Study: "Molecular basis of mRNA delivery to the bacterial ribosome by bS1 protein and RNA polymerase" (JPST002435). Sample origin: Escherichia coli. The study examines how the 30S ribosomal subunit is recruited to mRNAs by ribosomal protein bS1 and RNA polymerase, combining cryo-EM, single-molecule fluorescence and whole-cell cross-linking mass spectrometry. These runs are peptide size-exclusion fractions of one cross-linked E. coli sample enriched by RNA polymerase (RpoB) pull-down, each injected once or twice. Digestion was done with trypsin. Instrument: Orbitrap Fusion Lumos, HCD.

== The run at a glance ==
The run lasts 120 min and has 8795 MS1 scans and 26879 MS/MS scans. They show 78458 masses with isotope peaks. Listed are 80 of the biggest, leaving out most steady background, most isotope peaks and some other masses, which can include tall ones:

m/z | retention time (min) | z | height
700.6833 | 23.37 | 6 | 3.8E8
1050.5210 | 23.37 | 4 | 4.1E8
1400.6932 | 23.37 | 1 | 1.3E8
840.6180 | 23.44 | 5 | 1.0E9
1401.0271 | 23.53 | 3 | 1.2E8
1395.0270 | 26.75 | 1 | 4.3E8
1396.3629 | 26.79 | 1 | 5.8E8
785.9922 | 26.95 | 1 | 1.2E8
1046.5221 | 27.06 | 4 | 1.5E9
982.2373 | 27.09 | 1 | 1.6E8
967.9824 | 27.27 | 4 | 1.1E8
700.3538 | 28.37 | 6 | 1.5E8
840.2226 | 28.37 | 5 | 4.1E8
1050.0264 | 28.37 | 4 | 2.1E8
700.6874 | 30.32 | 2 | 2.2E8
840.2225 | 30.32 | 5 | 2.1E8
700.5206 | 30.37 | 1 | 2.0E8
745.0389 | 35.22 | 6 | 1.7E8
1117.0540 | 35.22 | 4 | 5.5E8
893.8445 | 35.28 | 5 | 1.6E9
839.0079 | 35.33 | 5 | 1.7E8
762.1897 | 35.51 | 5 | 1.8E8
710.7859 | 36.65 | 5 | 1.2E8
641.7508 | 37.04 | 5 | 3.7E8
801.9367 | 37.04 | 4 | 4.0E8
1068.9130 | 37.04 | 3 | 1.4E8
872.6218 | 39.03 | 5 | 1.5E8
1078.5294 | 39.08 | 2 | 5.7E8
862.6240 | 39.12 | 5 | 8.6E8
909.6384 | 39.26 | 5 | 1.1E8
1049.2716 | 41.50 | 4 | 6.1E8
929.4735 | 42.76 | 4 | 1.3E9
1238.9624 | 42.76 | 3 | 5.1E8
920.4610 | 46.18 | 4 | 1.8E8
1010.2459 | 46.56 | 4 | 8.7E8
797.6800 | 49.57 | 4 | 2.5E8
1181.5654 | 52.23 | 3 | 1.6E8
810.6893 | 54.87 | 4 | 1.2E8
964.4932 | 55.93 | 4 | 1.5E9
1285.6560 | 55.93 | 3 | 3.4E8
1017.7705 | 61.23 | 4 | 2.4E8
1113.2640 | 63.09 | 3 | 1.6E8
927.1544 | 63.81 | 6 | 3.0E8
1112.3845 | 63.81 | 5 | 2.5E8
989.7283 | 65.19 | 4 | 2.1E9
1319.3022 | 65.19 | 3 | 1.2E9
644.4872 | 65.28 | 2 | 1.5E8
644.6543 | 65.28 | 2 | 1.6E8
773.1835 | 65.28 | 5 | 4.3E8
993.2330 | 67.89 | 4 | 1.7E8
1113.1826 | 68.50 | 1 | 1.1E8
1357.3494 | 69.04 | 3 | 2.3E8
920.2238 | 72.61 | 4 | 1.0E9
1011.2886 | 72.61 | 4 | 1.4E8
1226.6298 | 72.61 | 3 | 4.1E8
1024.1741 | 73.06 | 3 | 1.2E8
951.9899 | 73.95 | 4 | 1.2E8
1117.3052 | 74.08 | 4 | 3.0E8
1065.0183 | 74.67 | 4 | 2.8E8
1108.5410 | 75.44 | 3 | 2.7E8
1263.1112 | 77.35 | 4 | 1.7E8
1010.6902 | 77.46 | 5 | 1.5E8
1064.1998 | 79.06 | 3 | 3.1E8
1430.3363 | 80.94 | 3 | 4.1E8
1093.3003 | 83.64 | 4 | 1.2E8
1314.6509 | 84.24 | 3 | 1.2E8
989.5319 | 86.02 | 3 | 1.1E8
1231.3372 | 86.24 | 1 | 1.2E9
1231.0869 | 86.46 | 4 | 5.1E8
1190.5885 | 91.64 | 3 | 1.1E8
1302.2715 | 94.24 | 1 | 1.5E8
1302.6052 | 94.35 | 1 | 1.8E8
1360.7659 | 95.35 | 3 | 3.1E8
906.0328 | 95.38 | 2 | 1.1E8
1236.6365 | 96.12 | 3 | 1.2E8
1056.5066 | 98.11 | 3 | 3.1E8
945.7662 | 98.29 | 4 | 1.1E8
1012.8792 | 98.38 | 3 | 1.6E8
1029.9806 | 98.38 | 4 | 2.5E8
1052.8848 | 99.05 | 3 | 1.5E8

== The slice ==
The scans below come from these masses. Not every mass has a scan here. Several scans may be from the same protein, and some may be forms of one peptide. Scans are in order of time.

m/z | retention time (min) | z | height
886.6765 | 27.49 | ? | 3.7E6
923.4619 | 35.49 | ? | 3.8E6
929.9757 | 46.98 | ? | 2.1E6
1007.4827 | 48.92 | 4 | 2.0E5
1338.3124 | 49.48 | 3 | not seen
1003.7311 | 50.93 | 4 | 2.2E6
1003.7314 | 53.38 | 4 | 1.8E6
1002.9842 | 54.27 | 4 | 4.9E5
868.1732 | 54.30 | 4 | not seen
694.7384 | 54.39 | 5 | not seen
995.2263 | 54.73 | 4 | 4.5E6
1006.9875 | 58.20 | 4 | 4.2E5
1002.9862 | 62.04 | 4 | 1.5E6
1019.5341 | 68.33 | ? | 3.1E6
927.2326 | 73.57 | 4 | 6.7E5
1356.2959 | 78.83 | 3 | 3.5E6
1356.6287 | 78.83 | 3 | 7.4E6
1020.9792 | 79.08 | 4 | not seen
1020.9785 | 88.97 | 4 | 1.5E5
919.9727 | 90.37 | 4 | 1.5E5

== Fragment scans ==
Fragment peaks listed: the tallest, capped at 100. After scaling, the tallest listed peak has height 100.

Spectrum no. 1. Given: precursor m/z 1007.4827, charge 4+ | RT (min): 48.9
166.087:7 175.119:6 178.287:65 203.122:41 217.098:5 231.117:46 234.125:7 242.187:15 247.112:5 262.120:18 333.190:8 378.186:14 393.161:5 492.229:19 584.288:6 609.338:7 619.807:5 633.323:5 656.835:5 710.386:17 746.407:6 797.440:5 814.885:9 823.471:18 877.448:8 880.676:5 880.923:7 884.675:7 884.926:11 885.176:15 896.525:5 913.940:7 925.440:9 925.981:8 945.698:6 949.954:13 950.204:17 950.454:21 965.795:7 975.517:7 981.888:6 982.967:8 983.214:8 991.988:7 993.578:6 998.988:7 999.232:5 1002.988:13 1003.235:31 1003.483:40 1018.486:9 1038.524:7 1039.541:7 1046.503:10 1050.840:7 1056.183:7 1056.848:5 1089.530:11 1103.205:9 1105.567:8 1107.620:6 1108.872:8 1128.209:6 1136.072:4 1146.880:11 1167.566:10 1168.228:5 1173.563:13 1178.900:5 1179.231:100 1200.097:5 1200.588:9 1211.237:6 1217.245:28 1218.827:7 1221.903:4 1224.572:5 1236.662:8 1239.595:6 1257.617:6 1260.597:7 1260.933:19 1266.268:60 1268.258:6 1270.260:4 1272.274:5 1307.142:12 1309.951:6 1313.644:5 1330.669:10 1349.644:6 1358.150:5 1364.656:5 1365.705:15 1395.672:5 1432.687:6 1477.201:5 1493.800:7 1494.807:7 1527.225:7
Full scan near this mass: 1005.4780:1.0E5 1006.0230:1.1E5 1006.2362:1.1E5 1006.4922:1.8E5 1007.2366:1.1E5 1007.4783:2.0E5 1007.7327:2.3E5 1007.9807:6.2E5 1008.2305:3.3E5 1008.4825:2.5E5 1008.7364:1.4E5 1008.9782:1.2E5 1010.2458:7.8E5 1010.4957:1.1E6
Match: VMFNPGDTITSHDGW[+15.9949]QM[+15.9949]QVEEVKEENGLLTYIGTR
Est. probability: 50%
Alternative assignments: VMFNP[+15.9949]GDTITSHDGWQM[+15.9949]QVEEVKEENGLLTYIGTR (30%); VMFNPGDTITSH[+15.9949]DGWQM[+15.9949]QVEEVKEENGLLTYIGTR (10%); VM[+15.9949]FNPGDTITSHDGWQM[+15.9949]QVEEVKEENGLLTYIGTR (5%)
Same sequence; the site is what is uncertain.
Source protein: RNA polymerase-associated protein RapA (rapA, P60241)
Identified fragments under the best match:
mz,ion
1179.231,y31 3+
1266.268,y33 3+
231.117,b2
203.122,a2
1217.245,y32 3+
950.454,y33 4+ M+2
492.229,b4
823.471,y7
262.120,FN internal
710.386,y6
950.204,y33 4+ M+1
1365.705,y12
378.186,b3
949.954,y33 4+
1089.530,y28 3+
1146.880,y30 3+
333.190,y3
925.981,y16 2+
1236.662,y11
1494.807,y13 M+1
234.125,FN-CO internal
1039.541,y18 2+
609.338,y5
1493.800,y13
975.517,y17 2+
1309.951,y34 3+
1107.620,y10
175.119,y1
993.578,y9
1432.687,y24 2+
393.161,MFN internal

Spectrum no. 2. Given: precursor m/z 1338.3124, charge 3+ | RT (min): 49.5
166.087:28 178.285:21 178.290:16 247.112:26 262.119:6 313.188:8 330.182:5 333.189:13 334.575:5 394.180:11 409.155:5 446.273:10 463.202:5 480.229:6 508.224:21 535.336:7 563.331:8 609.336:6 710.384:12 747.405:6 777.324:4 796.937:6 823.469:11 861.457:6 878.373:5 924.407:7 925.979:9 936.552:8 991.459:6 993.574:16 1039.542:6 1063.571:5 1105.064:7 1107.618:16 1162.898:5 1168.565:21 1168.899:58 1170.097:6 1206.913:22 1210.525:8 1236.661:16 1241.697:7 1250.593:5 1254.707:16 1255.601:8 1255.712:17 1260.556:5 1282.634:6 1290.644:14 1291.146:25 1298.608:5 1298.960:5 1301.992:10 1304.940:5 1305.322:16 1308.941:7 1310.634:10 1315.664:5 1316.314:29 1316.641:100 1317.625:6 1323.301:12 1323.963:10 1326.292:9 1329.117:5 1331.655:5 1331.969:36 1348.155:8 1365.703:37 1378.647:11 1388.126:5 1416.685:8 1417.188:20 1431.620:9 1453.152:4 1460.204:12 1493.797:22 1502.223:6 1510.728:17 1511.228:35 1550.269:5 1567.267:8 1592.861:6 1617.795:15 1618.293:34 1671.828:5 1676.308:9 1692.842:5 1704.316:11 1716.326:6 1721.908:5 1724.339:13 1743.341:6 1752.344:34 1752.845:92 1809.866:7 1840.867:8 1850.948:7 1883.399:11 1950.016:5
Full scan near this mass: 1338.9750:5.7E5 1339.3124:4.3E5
Match: VM[+15.9949]FNPGDTITSHDGWQMQVEEVKEENGLLTYIGTR as its M+2 isotope
Est. probability: 99%
Source protein: RNA polymerase-associated protein RapA (rapA, P60241)
Identified fragments:
mz,ion
1752.845,y31 2+ M+1
1365.703,y12
1331.969,p-NH3 3+
1511.228,y26 2+ M+1
1618.293,y28 2+ M+1
1752.344,y31 2+
247.112,b2
1291.146,y22 2+ M+1
1493.797,y13
508.224,b4
1417.188,y24 2+ M+1
1510.728,y26 2+
1107.618,y10
1236.661,y11
993.574,y9
1617.795,y28 2+
1290.644,y22 2+
333.189,y3
710.384,y6
1460.204,y25 2+
823.469,y7
394.180,b3
446.273,y4
925.979,y16 2+
1431.620,b13
1567.267,y27 2+
1348.155,y23 2+
1255.601,y33 3+
1416.685,y24 2+
936.552,y8
1105.064,y19 2+
1850.948,y16
1039.542,y18 2+
1592.861,y14
480.229,a4
796.937,y14 2+
747.405,y13 2+
1743.341,y31-H2O 2+
609.336,y5
1502.223,y26-NH3 2+
861.457,y15 2+
991.459,b9
1388.126,b24 2+
878.373,b8
409.155,M[+15.9949]FN internal
1721.908,y15
1950.016,y17
330.182,b3-CH4SO
777.324,b7

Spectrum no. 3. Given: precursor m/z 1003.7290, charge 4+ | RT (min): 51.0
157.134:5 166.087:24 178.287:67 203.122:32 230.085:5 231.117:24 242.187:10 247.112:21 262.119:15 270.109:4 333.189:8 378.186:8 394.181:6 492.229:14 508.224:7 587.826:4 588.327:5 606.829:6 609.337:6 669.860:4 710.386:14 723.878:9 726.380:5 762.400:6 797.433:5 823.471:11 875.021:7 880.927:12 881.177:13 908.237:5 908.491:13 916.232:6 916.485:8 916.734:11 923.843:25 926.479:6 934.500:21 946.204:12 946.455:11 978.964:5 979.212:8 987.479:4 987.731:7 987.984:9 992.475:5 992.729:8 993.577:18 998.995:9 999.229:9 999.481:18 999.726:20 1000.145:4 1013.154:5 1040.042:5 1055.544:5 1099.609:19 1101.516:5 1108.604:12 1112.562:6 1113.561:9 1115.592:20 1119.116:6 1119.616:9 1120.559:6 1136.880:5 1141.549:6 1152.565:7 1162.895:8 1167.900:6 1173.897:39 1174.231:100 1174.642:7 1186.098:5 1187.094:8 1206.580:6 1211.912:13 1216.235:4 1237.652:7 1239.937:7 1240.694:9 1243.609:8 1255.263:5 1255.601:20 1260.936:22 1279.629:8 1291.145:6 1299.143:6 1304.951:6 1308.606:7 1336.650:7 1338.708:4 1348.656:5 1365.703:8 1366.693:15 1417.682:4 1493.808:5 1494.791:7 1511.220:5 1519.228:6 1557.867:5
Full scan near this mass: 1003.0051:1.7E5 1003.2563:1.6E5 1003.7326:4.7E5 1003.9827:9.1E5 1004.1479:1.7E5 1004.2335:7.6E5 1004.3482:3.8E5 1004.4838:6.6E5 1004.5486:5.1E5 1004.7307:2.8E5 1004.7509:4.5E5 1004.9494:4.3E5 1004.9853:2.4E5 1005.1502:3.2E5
Match: VM[+15.9949]FNPGDTITSHDGWQMQVEEVKEEN[+0.9840]GLLTYIGTR
Est. probability: 60%
Alternative assignments: VMFNPGDTITSHDGWQM[+15.9949]QVEEVKEEN[+0.9840]GLLTYIGTR (25%); VMFNP[+15.9949]GDTITSHDGWQMQVEEVKEEN[+0.9840]GLLTYIGTR (10%)
Same sequence; the site is what is uncertain.
Source protein: RNA polymerase-associated protein RapA (rapA, P60241)
Identified fragments under the best match:
mz,ion
247.112,b2
999.726,p-NH3 4+ M+1
993.577,y9
999.481,p-NH3 4+
1366.693,y12
710.386,y6
1108.604,y10
823.471,y7
999.229,p-H2O 4+
987.984,p-CH4SO 4+ M+1
979.212,y34 4+ M+1
333.189,y3
1494.791,y13
508.224,b4
987.731,p-CH4SO 4+
1237.652,y11
1304.951,y34 3+
1291.145,y22 2+
926.479,y16 2+
609.337,y5
394.181,b3
1348.656,y23 2+
797.433,y14 2+
1101.516,b29 3+
978.964,y34 4+
1040.042,y18 2+
1511.220,y26 2+

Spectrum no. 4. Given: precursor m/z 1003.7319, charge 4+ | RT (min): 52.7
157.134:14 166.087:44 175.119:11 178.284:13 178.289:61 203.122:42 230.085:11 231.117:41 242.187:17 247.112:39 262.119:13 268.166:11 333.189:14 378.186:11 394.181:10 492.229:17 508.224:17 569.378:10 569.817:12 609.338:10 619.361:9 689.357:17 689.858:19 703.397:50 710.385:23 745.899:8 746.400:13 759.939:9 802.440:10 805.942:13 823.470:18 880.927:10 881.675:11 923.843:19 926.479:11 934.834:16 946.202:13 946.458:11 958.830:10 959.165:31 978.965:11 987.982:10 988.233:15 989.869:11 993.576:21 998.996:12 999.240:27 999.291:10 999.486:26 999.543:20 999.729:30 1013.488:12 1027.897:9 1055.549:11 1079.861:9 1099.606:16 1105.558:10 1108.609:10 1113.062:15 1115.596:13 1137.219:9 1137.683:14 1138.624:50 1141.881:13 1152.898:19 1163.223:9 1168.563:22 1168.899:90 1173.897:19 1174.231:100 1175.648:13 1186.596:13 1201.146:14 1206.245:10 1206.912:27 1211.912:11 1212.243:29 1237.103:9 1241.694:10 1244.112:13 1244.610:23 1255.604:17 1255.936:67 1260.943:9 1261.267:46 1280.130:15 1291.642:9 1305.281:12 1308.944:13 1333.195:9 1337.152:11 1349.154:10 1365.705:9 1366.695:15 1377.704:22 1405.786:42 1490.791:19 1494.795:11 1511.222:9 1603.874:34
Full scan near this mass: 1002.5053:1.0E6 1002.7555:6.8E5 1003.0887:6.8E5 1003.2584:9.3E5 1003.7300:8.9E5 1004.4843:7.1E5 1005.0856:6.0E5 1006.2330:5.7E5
Match: VMFNPGDTITSHDGWQM[+15.9949]QVEEVKEEN[+0.9840]GLLTYIGTR
Est. probability: 80%
Alternative assignments: VMFNPGDTITSHDGWQM[+15.9949]QVEEVKEENGLLTYIGTR as its M+1 isotope (10%)
Source protein: RNA polymerase-associated protein RapA (rapA, P60241)
Identified fragments under the best match:
mz,ion
1174.231,y31 3+
1261.267,y33 3+
203.122,a2
231.117,b2
1212.243,y32 3+
710.385,y6
993.576,y9
823.470,y7
492.229,b4
1366.695,y12
333.189,y3
946.202,y33 4+
1141.881,y30 3+
1494.795,y13
175.119,y1
978.965,y34 4+
946.458,y33 4+ M+1
926.479,y16 2+
378.186,b3
609.338,y5
1108.609,y10

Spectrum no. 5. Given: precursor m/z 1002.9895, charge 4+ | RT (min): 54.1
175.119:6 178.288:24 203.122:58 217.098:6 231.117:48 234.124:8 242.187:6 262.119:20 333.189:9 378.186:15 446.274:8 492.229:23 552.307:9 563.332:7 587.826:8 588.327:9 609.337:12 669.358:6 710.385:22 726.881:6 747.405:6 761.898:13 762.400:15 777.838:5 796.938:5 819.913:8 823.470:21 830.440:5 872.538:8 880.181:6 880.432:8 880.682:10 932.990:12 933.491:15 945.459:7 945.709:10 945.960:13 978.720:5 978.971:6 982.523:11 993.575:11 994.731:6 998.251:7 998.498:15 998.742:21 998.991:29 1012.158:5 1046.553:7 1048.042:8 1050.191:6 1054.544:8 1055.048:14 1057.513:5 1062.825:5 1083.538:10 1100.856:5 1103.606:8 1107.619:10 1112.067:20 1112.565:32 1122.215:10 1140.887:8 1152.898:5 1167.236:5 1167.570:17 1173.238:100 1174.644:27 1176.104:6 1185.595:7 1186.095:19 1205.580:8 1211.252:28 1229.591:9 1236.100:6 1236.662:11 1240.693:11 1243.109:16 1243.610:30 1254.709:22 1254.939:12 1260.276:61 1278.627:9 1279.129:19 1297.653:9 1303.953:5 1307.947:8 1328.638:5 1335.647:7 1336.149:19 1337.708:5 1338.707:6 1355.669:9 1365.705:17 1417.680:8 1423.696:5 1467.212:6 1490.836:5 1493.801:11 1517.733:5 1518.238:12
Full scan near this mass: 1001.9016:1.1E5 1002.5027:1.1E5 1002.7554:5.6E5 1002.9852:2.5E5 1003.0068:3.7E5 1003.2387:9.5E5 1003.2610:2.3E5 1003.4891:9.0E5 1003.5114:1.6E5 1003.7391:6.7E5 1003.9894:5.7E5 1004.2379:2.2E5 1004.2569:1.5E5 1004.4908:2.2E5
Match: VMFNPGDTITSHDGWQMQVE[+14.0157]EVKEENGLLTYIGTR
Est. probability: 45%
Alternative assignments: VMFNPGDTITSHDGWQMQVEE[+14.0157]VKEENGLLTYIGTR (45%)
Same sequence; the site is what is uncertain.
Source protein: RNA polymerase-associated protein RapA (rapA, P60241)
Identified fragments under the best match:
mz,ion
1173.238,y31 3+
1260.276,y33 3+
203.122,a2
231.117,b2
1112.565,y19 2+ M+1
1211.252,y32 3+
492.229,b4
710.385,y6
823.470,y7
262.119,FN internal
1112.067,y19 2+
1365.705,y12
933.491,y16 2+ M+1
378.186,b3
945.960,y33 4+ M+2
1518.238,y26 2+ M+1
932.990,y16 2+
609.337,y5
993.575,y9
1236.662,y11
1493.801,y13
982.523,y17 2+
1107.619,y10
1083.538,y28 3+
945.709,y33 4+ M+1
1297.653,y22 2+
333.189,y3
1140.887,y30 3+
446.274,y4
234.124,FN-CO internal
945.459,y33 4+
1046.553,y18 2+
1467.212,y25 2+
175.119,y1
747.405,y13 2+
1176.104,y20 2+
1517.733,y26 2+
796.938,y14 2+
1012.158,y26 3+
1303.953,y34 3+
1062.825,b28 3+
1423.696,y24 2+

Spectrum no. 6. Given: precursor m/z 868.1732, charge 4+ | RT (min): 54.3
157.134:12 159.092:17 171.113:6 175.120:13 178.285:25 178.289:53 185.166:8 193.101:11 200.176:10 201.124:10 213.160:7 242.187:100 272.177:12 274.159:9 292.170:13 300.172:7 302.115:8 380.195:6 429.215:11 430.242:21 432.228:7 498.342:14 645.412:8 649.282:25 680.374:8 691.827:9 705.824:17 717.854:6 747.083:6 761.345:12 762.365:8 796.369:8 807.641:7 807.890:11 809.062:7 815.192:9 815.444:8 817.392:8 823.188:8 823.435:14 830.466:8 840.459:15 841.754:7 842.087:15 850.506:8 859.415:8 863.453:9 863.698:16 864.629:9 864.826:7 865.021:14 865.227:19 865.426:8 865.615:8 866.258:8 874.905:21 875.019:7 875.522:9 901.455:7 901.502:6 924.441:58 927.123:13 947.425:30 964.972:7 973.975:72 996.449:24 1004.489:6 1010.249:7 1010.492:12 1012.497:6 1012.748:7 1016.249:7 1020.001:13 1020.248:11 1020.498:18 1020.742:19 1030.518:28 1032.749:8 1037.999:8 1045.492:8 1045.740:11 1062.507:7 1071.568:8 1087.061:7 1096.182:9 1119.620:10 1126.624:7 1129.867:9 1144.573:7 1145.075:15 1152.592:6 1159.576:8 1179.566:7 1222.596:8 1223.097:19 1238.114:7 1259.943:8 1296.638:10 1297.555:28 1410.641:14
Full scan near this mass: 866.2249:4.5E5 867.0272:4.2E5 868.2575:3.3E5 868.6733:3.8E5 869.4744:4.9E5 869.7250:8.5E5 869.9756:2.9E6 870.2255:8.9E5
Match: LEHLC[+57.0215]E[+14.0157]AEWDLLVVDEAHHLVWSEDAPSR
Est. probability: 75%
Alternative assignments: LEHLC[+57.0215]EAE[+14.0157]WDLLVVDEAHHLVWSEDAPSR (5%); another sequence or form (20%)
Same sequence; the site is what is uncertain.
Source protein: RNA polymerase-associated protein RapA (rapA, P60241)
Identified fragments under the best match:
mz,ion
973.975,y17 2+
924.441,y16 2+
947.425,y8
1297.555,b10
1030.518,y18 2+
649.282,b10 2+
996.449,b8
430.242,y4
874.905,y15 2+
159.092,immonium W
705.824,b11 2+
842.087,b21 3+ M+1
1145.075,y20 2+ M+1
1410.641,b11
175.120,y1
761.345,y7
807.890,y27 4+ M+1
1296.638,y11
1159.576,y10
817.392,y14 2+
762.365,b12 2+
796.369,b6
1087.061,y19 2+
964.972,y17-H2O 2+
841.754,b21 3+
1144.573,y20 2+
807.641,y27 4+
380.195,b3

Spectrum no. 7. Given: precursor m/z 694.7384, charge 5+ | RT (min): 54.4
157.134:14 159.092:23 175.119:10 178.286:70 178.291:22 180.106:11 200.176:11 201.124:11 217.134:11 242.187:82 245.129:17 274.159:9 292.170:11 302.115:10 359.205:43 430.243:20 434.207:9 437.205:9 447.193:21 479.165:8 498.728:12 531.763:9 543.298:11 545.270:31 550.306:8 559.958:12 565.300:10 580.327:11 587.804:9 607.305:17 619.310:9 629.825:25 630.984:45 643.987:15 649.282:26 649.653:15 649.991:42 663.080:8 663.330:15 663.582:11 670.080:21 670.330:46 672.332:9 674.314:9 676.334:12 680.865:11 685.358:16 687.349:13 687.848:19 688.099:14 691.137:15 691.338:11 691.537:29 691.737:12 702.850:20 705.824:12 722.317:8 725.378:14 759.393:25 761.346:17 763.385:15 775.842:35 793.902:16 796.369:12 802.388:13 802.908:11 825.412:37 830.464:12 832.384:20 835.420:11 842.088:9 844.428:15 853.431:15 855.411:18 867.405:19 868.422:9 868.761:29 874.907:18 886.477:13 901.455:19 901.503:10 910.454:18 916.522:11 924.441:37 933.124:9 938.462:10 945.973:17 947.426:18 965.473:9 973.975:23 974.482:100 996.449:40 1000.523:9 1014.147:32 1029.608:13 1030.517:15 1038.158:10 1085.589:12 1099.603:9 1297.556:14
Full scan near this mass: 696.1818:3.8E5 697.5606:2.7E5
Match: LEHLC[+57.0215]E[+14.0157]AEWDLLVVDEAHHLVWSEDAPSR
Est. probability: 45%
Alternative assignments: LE[+14.0157]HLC[+57.0215]EAEWDLLVVDEAHHLVWSEDAPSR (45%); another sequence or form (10%)
Same sequence; the site is what is uncertain.
Source protein: RNA polymerase-associated protein RapA (rapA, P60241)
Identified fragments under the best match:
mz,ion
359.205,y3
996.449,b8
924.441,y16 2+
825.412,y21 3+
1014.147,b25 3+
545.270,y5
691.537,p-NH3 5+ M+1
649.282,b10 2+
159.092,immonium W
973.975,y17 2+
430.243,y4
867.405,b7
947.426,y8
874.907,y15 2+
761.346,y7
763.385,y20 3+
649.653,y17 3+
691.137,p-H2O 5+
1030.517,y18 2+
1297.556,b10
687.349,y18 3+
796.369,b6
498.728,b8 2+
691.737,p-NH3 5+ M+2
705.824,b11 2+
691.338,p-NH3 5+
180.106,y3 2+
175.119,y1
868.422,y22 3+
674.314,y6
434.207,b7 2+

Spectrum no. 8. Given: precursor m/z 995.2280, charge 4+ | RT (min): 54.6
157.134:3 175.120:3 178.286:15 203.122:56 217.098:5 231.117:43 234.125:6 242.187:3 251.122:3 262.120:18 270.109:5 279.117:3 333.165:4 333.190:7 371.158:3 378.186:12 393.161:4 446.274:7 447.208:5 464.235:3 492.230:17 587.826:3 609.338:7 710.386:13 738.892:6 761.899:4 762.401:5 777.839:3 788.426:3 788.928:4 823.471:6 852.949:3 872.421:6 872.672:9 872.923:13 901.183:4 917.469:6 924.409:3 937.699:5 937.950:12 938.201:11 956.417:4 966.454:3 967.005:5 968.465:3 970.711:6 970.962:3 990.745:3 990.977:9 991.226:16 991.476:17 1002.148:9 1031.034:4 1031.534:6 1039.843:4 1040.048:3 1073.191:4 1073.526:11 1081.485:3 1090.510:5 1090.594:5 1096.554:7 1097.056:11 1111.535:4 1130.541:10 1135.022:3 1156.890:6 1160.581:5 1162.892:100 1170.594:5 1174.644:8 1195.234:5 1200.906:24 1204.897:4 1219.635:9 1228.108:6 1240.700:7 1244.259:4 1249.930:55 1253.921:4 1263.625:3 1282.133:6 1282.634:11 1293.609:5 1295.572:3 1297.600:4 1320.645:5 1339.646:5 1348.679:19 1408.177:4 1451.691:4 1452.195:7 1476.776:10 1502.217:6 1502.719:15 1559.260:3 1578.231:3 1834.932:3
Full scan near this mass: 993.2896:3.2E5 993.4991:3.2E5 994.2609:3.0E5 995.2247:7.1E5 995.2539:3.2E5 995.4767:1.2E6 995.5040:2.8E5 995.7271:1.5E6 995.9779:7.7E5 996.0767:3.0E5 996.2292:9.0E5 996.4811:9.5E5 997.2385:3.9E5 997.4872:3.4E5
Match: VMFNPGDTITSHDGWQMQVEEVKEEN[-17.0265]GLLTYIGTR
Est. probability: 70%
Alternative assignments: another sequence or form (30%)
Source protein: RNA polymerase-associated protein RapA (rapA, P60241), if the peptide is right
Identified fragments:
mz,ion
1162.892,y31 3+
203.122,a2
1249.930,y33 3+
231.117,b2
1200.906,y32 3+
1348.679,y12
262.120,FN internal
492.230,b4
991.476,p-NH3 4+ M+2
991.226,p-NH3 4+ M+1
1502.719,y26 2+ M+1
710.386,y6
937.950,y33 4+ M+1
378.186,b3
1097.056,y19 2+ M+1
1073.526,y28 3+ M+1
1282.634,y22 2+ M+1
938.201,y33 4+ M+2
1476.776,y13
1130.541,y30 3+
1219.635,y11
990.977,p-NH3 4+
1096.554,y19 2+
1452.195,y25 2+ M+1
333.190,y3
609.338,y5
446.274,y4
738.892,y13 2+
1031.534,y18 2+ M+1
1282.133,y22 2+
234.125,FN-CO internal
823.471,y7
917.469,y16 2+
1502.217,y26 2+
1090.594,y10
270.109,PGD internal
967.005,y17 2+
1160.581,y20 2+
937.699,y33 4+
1293.609,y34 3+
1339.646,y23 2+
1073.191,y28 3+
1408.177,y24 2+
393.161,MFN internal
788.928,y14 2+ M+1
1111.535,y29 3+
1031.034,y18 2+
1451.691,y25 2+
251.122,MF-CO internal
279.117,MF internal
175.120,y1
788.426,y14 2+
464.235,a4
852.949,y15 2+
371.158,PGDT internal

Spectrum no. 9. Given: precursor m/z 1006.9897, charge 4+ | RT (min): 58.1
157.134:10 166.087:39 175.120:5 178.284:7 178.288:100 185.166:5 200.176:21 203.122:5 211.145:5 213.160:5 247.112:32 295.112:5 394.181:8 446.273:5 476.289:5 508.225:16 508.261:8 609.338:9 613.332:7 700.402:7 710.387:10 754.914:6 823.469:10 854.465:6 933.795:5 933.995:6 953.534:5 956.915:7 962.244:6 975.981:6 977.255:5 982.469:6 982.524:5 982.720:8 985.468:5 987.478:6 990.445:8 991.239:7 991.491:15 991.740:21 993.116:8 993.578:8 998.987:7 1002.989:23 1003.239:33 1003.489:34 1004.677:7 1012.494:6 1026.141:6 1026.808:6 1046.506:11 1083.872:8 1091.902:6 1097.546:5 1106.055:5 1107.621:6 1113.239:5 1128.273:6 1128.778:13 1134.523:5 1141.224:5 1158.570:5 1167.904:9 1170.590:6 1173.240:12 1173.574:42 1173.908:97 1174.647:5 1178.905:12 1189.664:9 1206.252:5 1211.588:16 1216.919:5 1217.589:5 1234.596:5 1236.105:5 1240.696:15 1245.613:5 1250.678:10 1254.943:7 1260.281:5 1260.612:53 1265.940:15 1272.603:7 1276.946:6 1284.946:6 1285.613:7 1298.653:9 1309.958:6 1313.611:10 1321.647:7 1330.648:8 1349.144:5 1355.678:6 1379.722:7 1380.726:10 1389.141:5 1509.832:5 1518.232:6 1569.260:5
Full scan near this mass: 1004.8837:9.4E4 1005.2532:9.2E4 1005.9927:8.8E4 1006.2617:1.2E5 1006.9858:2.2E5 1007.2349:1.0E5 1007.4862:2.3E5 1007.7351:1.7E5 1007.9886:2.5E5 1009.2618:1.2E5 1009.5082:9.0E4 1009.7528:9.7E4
Match: VM[+15.9949]FNPGDTITSHDGWQMQVEEVKEE[+14.0157]NGLLTYIGTR
Est. probability: 35%
Alternative assignments: another sequence or form (65%)
Source protein: RNA polymerase-associated protein RapA (rapA, P60241), if the peptide is right
Identified fragments:
mz,ion
1173.908,y31 3+ M+2
1173.574,y31 3+ M+1
247.112,b2
508.225,b4
1173.240,y31 3+
1380.726,y12 M+1
1250.678,y11
710.387,y6
823.469,y7
609.338,y5
394.181,b3
993.578,y9
1379.722,y12
1107.621,y10
175.120,y1
1260.281,y33 3+
446.273,y4
982.524,y17 2+

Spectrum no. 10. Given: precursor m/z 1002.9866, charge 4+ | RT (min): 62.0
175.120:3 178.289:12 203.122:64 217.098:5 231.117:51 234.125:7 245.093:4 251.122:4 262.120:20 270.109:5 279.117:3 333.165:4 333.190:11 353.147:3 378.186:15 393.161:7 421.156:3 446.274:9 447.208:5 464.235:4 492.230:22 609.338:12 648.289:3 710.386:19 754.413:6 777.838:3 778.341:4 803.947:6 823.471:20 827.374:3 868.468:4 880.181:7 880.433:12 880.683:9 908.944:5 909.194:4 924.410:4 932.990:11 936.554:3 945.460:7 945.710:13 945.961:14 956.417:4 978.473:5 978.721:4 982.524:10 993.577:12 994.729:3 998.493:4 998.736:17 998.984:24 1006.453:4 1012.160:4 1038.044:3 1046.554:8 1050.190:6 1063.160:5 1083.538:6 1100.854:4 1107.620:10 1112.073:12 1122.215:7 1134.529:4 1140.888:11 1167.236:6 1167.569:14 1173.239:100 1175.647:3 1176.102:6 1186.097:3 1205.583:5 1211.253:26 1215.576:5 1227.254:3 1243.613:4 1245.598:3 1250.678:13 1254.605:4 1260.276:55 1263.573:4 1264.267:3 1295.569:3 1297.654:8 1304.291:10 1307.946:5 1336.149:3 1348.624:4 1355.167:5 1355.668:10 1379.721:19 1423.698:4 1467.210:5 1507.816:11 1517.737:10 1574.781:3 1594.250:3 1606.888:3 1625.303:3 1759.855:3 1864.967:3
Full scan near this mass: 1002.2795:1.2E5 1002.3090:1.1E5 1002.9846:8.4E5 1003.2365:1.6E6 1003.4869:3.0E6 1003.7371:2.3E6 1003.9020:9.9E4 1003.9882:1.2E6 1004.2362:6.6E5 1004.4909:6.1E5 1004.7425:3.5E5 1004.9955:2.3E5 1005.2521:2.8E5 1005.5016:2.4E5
Match: VMFNPGDTITSHDGWQMQVEEVKEE[+14.0157]NGLLTYIGTR
Est. probability: 85%
Alternative assignments: another sequence or form (15%)
Source protein: RNA polymerase-associated protein RapA (rapA, P60241)
Identified fragments:
mz,ion
1173.239,y31 3+
203.122,a2
1260.276,y33 3+
231.117,b2
1211.253,y32 3+
998.984,p-NH3 4+ M+1
492.230,b4
823.471,y7
262.120,FN internal
1379.721,y12
710.386,y6
998.736,p-NH3 4+
378.186,b3
945.961,y33 4+ M+2
945.710,y33 4+ M+1
1250.678,y11
1112.073,y19 2+
609.338,y5
993.577,y9
932.990,y16 2+
333.190,y3
1507.816,y13
1140.888,y30 3+
1355.668,y23 2+ M+1
1107.620,y10
1517.737,y26 2+
982.524,y17 2+
446.274,y4
1046.554,y18 2+
1297.654,y22 2+
234.125,FN-CO internal
945.460,y33 4+
393.161,MFN internal
803.947,y14 2+
1176.102,y20 2+
1083.538,y28 3+
754.413,y13 2+
1355.167,y23 2+
978.473,y25 3+
270.109,PGD internal
1467.210,y25 2+
1012.160,y26 3+
868.468,y15 2+
251.122,MF-CO internal
1423.698,y24 2+
464.235,a4
998.493,p-H2O 4+
175.120,y1
936.554,y8
1038.044,y18-NH3 2+
1606.888,y14
279.117,MF internal
1864.967,y16

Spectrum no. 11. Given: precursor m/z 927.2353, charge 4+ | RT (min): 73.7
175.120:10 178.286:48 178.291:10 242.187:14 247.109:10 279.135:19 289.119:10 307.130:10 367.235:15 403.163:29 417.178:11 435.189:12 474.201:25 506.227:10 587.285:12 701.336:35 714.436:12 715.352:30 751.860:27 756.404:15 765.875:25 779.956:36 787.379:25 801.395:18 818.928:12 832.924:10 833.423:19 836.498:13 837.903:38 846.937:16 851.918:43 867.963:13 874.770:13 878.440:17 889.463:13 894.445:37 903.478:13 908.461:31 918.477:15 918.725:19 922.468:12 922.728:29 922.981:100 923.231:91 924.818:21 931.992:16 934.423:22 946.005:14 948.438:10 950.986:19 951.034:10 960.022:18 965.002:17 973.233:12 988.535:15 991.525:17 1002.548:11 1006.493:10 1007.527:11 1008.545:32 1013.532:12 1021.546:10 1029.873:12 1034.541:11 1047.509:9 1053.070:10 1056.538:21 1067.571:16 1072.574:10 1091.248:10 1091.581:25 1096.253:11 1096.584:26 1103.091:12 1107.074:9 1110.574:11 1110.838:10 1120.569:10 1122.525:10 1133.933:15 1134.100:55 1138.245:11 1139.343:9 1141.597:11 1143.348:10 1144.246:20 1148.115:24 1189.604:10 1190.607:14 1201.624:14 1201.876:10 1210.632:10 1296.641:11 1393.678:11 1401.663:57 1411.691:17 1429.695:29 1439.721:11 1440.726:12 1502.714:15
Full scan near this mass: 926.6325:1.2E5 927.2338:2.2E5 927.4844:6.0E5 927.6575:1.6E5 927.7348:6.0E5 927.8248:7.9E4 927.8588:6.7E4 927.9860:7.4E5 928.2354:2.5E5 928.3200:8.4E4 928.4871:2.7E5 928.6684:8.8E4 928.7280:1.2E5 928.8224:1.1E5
Match: E[+14.0157]YQAIE[+14.0157]QLAEHVPGVLLLTATPEQLGMESHFAR
Est. probability: 30%
Alternative assignments: E[+14.0157]YQAIEQLAE[+14.0157]HVPGVLLLTATPEQLGMESHFAR (10%); another sequence or form (60%)
Same sequence; the site is what is uncertain.
Source protein: RNA polymerase-associated protein RapA (rapA, P60241), if the peptide is right
Identified fragments under the best match:
mz,ion
922.981,p-NH3 4+
923.231,p-NH3 4+ M+1
1401.663,y12
1134.100,y21 2+
837.903,y15 2+
894.445,y16 2+
701.336,y12 2+
922.728,p-H2O 4+
751.860,y13 2+
787.379,y14 2+
1091.581,y30 3+ M+1
934.423,y8
1056.538,b9-H2O
279.135,a2
950.986,y17 2+
960.022,b17 2+
846.937,b15 2+
1067.571,y29 3+
756.404,y21 3+
1502.714,y13
1133.933,y31 3+
367.235,PGVL internal
903.478,b16 2+
435.189,b3
1440.726,b12 M+1
1029.873,y28 3+
1439.721,b12
1007.527,y18 2+
417.178,b3-H2O
1091.248,y30 3+
289.119,b2-H2O
506.227,b4
175.120,y1
307.130,b2
1047.509,y9

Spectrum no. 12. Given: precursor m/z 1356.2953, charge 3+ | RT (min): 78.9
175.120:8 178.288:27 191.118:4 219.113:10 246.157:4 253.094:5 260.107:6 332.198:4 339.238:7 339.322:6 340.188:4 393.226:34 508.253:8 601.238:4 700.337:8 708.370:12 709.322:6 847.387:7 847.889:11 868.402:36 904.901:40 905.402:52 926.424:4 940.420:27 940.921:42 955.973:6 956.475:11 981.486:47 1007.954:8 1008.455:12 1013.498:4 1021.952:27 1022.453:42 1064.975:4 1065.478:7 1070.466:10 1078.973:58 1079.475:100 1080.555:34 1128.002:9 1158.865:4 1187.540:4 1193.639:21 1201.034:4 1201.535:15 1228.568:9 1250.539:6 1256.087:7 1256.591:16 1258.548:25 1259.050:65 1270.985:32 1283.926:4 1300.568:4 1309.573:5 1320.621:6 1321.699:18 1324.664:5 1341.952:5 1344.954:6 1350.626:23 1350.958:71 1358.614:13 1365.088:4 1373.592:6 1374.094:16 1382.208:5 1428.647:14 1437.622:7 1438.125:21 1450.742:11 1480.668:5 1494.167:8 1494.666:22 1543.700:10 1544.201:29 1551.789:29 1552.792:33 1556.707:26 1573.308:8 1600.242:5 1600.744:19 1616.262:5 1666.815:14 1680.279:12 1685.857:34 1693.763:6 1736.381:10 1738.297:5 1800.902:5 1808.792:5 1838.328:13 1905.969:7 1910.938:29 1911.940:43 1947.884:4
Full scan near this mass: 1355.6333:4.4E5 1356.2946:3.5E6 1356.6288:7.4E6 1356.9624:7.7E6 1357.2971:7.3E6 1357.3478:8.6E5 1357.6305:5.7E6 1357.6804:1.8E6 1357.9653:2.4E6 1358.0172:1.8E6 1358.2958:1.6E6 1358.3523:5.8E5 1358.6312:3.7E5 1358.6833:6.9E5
Match: FALFDDERYAEAQHDAYNPFDTEQLVIC[+57.0215]SLDFAR
Est. probability: 99%
Source protein: RNA polymerase-associated protein RapA (rapA, P60241)
Identified fragments:
mz,ion
1079.475,b18 2+ M+1
1350.958,p-NH3 3+ M+1
1259.050,b21 2+ M+1
1078.973,b18 2+
905.402,b15 2+ M+1
981.486,y8
1911.940,y16 M+1
940.921,b16 2+ M+1
1022.453,b17 2+ M+1
904.901,b15 2+
868.402,y7
1080.555,y9
393.226,y3
1552.792,y13 M+1
1551.789,y13
1544.201,b26 2+ M+1
1910.938,y16
1021.952,b17 2+
940.420,b16 2+
1556.707,b13
1258.548,b21 2+
1350.626,p-NH3 3+
1494.666,b25 2+ M+1
1193.639,y10
1438.125,b24 2+ M+1
1600.744,b27 2+ M+1
1321.699,y11
1256.591,y21 2+ M+1
1374.094,b23 2+ M+1
1666.815,y14
1428.647,b12
708.370,y6
956.475,y16 2+ M+1
1450.742,y12
847.889,b14 2+ M+1
1070.466,b18-NH3 2+
219.113,b2
1543.700,b26 2+
1228.568,b10
1494.167,b25 2+
508.253,y4
175.120,y1
847.387,b14 2+
1437.622,b24 2+
1256.087,y21 2+
955.973,y16 2+
1373.592,b23 2+
1693.763,b14
709.322,b6
1600.242,b27 2+
253.094,HD internal
1808.792,b15
1300.568,b22-NH3 2+
1201.034,b20 2+
332.198,b3
246.157,y2
1365.088,b23-NH3 2+
191.118,a2

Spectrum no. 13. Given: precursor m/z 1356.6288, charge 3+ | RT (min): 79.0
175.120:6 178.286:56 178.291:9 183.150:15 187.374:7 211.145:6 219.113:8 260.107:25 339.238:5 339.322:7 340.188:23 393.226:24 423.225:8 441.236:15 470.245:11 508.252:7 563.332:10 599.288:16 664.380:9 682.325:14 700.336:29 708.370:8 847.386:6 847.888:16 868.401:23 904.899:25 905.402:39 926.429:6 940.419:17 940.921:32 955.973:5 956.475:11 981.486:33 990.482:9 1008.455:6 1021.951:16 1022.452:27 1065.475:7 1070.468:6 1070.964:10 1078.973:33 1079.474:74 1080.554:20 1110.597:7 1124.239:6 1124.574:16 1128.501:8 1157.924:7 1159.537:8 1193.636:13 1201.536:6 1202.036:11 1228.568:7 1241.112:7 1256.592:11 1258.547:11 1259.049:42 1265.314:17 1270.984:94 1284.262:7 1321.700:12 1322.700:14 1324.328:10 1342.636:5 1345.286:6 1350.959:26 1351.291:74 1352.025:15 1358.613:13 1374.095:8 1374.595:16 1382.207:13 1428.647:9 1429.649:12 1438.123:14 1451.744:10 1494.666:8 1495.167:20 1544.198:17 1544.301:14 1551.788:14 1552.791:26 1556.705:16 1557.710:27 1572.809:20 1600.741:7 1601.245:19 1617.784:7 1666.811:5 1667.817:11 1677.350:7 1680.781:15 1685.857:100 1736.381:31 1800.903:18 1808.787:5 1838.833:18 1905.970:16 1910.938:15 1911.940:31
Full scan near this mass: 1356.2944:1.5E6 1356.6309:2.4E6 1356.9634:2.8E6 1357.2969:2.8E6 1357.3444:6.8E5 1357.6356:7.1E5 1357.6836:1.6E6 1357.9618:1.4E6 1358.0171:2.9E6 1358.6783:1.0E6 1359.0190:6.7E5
Against scan 12, the neutral mass is about 1.00 Da heavier. The peaks in common include that scan's y8, y9, y10, y11, y13, y14, y16 and y16 2+. Shifted by that mass, divided by the ion's charge: scan 12's b18 2+ to 1079.474, b20 2+ to 1201.536, b21 2+ to 1259.049, b23 2+ to 1374.095, b24 2+ to 1438.123.
Match: FALFDDERYAEAQHDAYN[+0.9840]PFDTEQLVIC[+57.0215]SLDFAR
Est. probability: 98%
Source protein: RNA polymerase-associated protein RapA (rapA, P60241)
Identified fragments:
mz,ion
1079.474,b18 2+
1351.291,p-NH3 3+ M+1
1259.049,b21 2+
905.402,b15 2+ M+1
981.486,y8
940.921,b16 2+ M+1
1911.940,y16 M+1
1022.452,b17 2+ M+1
1557.710,b13 M+1
1350.959,p-NH3 3+
904.899,b15 2+
393.226,y3
868.401,y7
1080.554,y9
1495.167,b25 2+ M+1
1601.245,b27 2+ M+1
1544.198,b26 2+
940.419,b16 2+
1556.705,b13
1374.595,b23 2+ M+1
1021.951,b17 2+
1910.938,y16
1322.700,y11 M+1
1438.123,b24 2+
1551.788,y13
1193.636,y10
1321.700,y11
1429.649,b12 M+1
956.475,y16 2+ M+1
1202.036,b20 2+ M+1
1070.964,b18-H2O 2+ M+1
1428.647,b12
1494.666,b25 2+
708.370,y6
219.113,b2
1374.095,b23 2+
1600.741,b27 2+
1228.568,b10
508.252,y4
847.386,b14 2+
1070.468,b18-H2O 2+
1201.536,b20 2+
175.120,y1
1808.787,b15
1666.811,y14
955.973,y16 2+

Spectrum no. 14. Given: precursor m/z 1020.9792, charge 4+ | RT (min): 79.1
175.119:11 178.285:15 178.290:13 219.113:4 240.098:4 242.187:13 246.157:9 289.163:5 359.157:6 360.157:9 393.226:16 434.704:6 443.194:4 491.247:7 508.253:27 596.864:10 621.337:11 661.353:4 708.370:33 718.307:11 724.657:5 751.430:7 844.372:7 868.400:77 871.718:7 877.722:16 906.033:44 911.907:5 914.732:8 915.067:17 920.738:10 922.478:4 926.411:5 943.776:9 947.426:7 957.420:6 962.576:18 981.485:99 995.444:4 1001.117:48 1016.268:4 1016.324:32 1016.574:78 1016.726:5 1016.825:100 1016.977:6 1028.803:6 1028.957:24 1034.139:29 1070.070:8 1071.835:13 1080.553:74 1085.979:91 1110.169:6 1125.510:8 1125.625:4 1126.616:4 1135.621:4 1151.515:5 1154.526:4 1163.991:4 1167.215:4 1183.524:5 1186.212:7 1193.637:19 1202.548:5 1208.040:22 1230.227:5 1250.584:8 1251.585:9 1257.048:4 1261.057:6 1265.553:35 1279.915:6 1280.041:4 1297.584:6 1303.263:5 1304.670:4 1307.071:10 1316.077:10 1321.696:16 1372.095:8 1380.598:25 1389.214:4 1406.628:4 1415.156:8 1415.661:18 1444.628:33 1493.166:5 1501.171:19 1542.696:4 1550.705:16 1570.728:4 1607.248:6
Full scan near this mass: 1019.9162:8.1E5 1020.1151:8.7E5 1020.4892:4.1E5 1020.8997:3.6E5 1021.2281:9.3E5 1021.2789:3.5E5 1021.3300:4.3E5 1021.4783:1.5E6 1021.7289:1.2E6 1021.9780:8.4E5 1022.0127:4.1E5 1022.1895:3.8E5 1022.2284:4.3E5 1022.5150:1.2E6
Match: none found

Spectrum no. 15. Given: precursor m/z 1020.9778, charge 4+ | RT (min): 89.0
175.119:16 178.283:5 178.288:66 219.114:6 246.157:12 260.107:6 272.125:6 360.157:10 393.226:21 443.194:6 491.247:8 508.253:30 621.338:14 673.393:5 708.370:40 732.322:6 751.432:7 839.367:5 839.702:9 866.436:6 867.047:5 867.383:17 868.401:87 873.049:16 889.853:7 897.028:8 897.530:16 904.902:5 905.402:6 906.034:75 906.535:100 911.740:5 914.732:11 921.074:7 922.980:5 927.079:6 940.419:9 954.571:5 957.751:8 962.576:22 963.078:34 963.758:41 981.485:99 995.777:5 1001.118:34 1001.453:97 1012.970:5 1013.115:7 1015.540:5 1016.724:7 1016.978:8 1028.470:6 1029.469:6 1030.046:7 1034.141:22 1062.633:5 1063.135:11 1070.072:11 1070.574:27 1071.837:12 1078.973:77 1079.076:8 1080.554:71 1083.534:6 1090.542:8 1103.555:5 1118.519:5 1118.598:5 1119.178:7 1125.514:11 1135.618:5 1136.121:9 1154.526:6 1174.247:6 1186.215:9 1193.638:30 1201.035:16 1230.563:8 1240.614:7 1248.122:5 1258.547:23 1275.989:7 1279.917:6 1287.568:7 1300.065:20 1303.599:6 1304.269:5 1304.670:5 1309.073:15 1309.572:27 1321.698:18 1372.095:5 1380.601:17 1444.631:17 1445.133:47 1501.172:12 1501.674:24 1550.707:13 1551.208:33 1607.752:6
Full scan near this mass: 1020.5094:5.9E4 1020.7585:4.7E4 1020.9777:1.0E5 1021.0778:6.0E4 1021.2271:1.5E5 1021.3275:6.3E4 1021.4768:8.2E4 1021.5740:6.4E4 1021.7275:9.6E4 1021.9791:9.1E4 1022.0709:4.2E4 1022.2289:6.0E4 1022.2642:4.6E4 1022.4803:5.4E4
Relative to scan 12, this peptide measures about 14.02 Da heavier. Shared peaks include scan 12's y3, y4, y6, y7, y8, y9, y10 and y11. Moved by the same mass, divided by the ion's charge: scan 12's b23 2+ to 1380.601, b24 2+ to 1444.631, b25 2+ to 1501.172, b26 2+ to 1550.707.
Match: FALFDDERYAEAQHDAYNPFDTE[+14.0157]QLVIC[+57.0215]SLDFAR
Est. probability: 90%
Source protein: RNA polymerase-associated protein RapA (rapA, P60241)
Identified fragments:
mz,ion
981.485,y8
1001.453,b25 3+ M+1
868.401,y7
1078.973,b18 2+
1080.554,y9
1445.133,b24 2+ M+1
708.370,y6
1001.118,b25 3+
1551.208,b26 2+ M+1
508.253,y4
1193.638,y10
1309.572,b22 2+ M+1
1501.674,b25 2+ M+1
1258.547,b21 2+
1034.141,b26 3+
393.226,y3
1300.065,b22-H2O 2+
1321.698,y11
1380.601,b23 2+
1444.631,b24 2+
873.049,b22 3+
1201.035,b20 2+
175.119,y1
1309.073,b22 2+
621.338,y5
1550.707,b26 2+
1071.837,b27 3+
246.157,y2
1501.172,b25 2+
360.157,PFD internal
839.702,b21 3+ M+1
940.419,b16 2+
491.247,y8 2+
1016.978,p-NH3 4+ M+1
1016.724,p-NH3 4+
732.322,PFDTE[+14.0157]Q internal
272.125,E[+14.0157]Q internal
905.402,b15 2+ M+1
219.114,b2
839.367,b21 3+
1304.670,y11-NH3
1372.095,b23-NH3 2+
904.902,b15 2+

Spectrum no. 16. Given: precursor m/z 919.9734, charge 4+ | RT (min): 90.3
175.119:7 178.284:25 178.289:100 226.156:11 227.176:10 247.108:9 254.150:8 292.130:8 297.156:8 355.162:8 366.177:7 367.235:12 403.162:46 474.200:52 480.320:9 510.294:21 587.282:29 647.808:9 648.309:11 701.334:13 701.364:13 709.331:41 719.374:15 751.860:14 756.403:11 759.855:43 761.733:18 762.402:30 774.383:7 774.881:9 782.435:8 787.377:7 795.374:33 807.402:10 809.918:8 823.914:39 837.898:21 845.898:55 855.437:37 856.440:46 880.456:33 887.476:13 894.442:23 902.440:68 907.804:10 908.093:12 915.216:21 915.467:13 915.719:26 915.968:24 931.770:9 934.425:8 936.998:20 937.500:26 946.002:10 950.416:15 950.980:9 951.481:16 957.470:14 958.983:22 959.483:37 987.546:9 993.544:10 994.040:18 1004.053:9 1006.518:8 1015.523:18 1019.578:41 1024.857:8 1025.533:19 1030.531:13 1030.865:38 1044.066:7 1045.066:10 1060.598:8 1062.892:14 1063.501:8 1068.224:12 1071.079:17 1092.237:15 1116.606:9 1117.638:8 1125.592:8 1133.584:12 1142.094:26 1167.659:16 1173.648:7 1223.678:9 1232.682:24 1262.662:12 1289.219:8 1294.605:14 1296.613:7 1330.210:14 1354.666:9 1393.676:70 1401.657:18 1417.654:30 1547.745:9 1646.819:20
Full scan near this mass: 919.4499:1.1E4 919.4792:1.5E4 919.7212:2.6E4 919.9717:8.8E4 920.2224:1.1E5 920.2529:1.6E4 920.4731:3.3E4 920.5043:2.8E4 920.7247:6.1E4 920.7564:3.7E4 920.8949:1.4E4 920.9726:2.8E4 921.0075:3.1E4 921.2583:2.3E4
Match: unassigned

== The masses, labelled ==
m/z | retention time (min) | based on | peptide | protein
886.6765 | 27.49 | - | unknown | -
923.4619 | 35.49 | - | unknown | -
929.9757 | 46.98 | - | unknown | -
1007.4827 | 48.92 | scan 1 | VMFNPGDTITSHDGW[+15.9949]QM[+15.9949]QVEEVKEENGLLTYIGTR (site uncertain) | rapA
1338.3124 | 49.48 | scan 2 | VM[+15.9949]FNPGDTITSHDGWQMQVEEVKEENGLLTYIGTR as its M+2 isotope | rapA
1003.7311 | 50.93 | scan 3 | VM[+15.9949]FNPGDTITSHDGWQMQVEEVKEEN[+0.9840]GLLTYIGTR (site uncertain) | rapA
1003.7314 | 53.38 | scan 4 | VMFNPGDTITSHDGWQM[+15.9949]QVEEVKEEN[+0.9840]GLLTYIGTR (modification uncertain) | rapA
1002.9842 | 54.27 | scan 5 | VMFNPGDTITSHDGWQMQVE[+14.0157]EVKEENGLLTYIGTR (site uncertain) | rapA
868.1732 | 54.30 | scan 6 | LEHLC[+57.0215]E[+14.0157]AEWDLLVVDEAHHLVWSEDAPSR (site uncertain) | rapA
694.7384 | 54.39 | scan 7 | LEHLC[+57.0215]E[+14.0157]AEWDLLVVDEAHHLVWSEDAPSR (site uncertain) | rapA
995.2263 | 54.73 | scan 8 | VMFNPGDTITSHDGWQMQVEEVKEEN[-17.0265]GLLTYIGTR (uncertain) | rapA, if the peptide is right
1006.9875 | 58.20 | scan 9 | VM[+15.9949]FNPGDTITSHDGWQMQVEEVKEE[+14.0157]NGLLTYIGTR (only a guess) | rapA, if the peptide is right
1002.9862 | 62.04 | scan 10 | VMFNPGDTITSHDGWQMQVEEVKEE[+14.0157]NGLLTYIGTR | rapA
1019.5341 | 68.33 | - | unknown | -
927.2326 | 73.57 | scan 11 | E[+14.0157]YQAIE[+14.0157]QLAEHVPGVLLLTATPEQLGMESHFAR (only a guess) | rapA, if the peptide is right
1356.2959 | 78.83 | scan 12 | FALFDDERYAEAQHDAYNPFDTEQLVIC[+57.0215]SLDFAR | rapA
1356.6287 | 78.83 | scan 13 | FALFDDERYAEAQHDAYN[+0.9840]PFDTEQLVIC[+57.0215]SLDFAR | rapA
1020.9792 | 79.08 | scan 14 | unknown | -
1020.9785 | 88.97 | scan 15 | FALFDDERYAEAQHDAYNPFDTE[+14.0157]QLVIC[+57.0215]SLDFAR | rapA
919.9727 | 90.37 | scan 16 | unknown | -

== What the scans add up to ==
- Scans 1, 2, 3, 4, 5, 6, 7, 10, 12, 13 and 15: 3 peptides of RNA polymerase-associated protein RapA (rapA, P60241). These scans cover residues 53-87, 227-260 and 266-294 of its 968 residues. Scans 8, 9 and 11 may belong here too.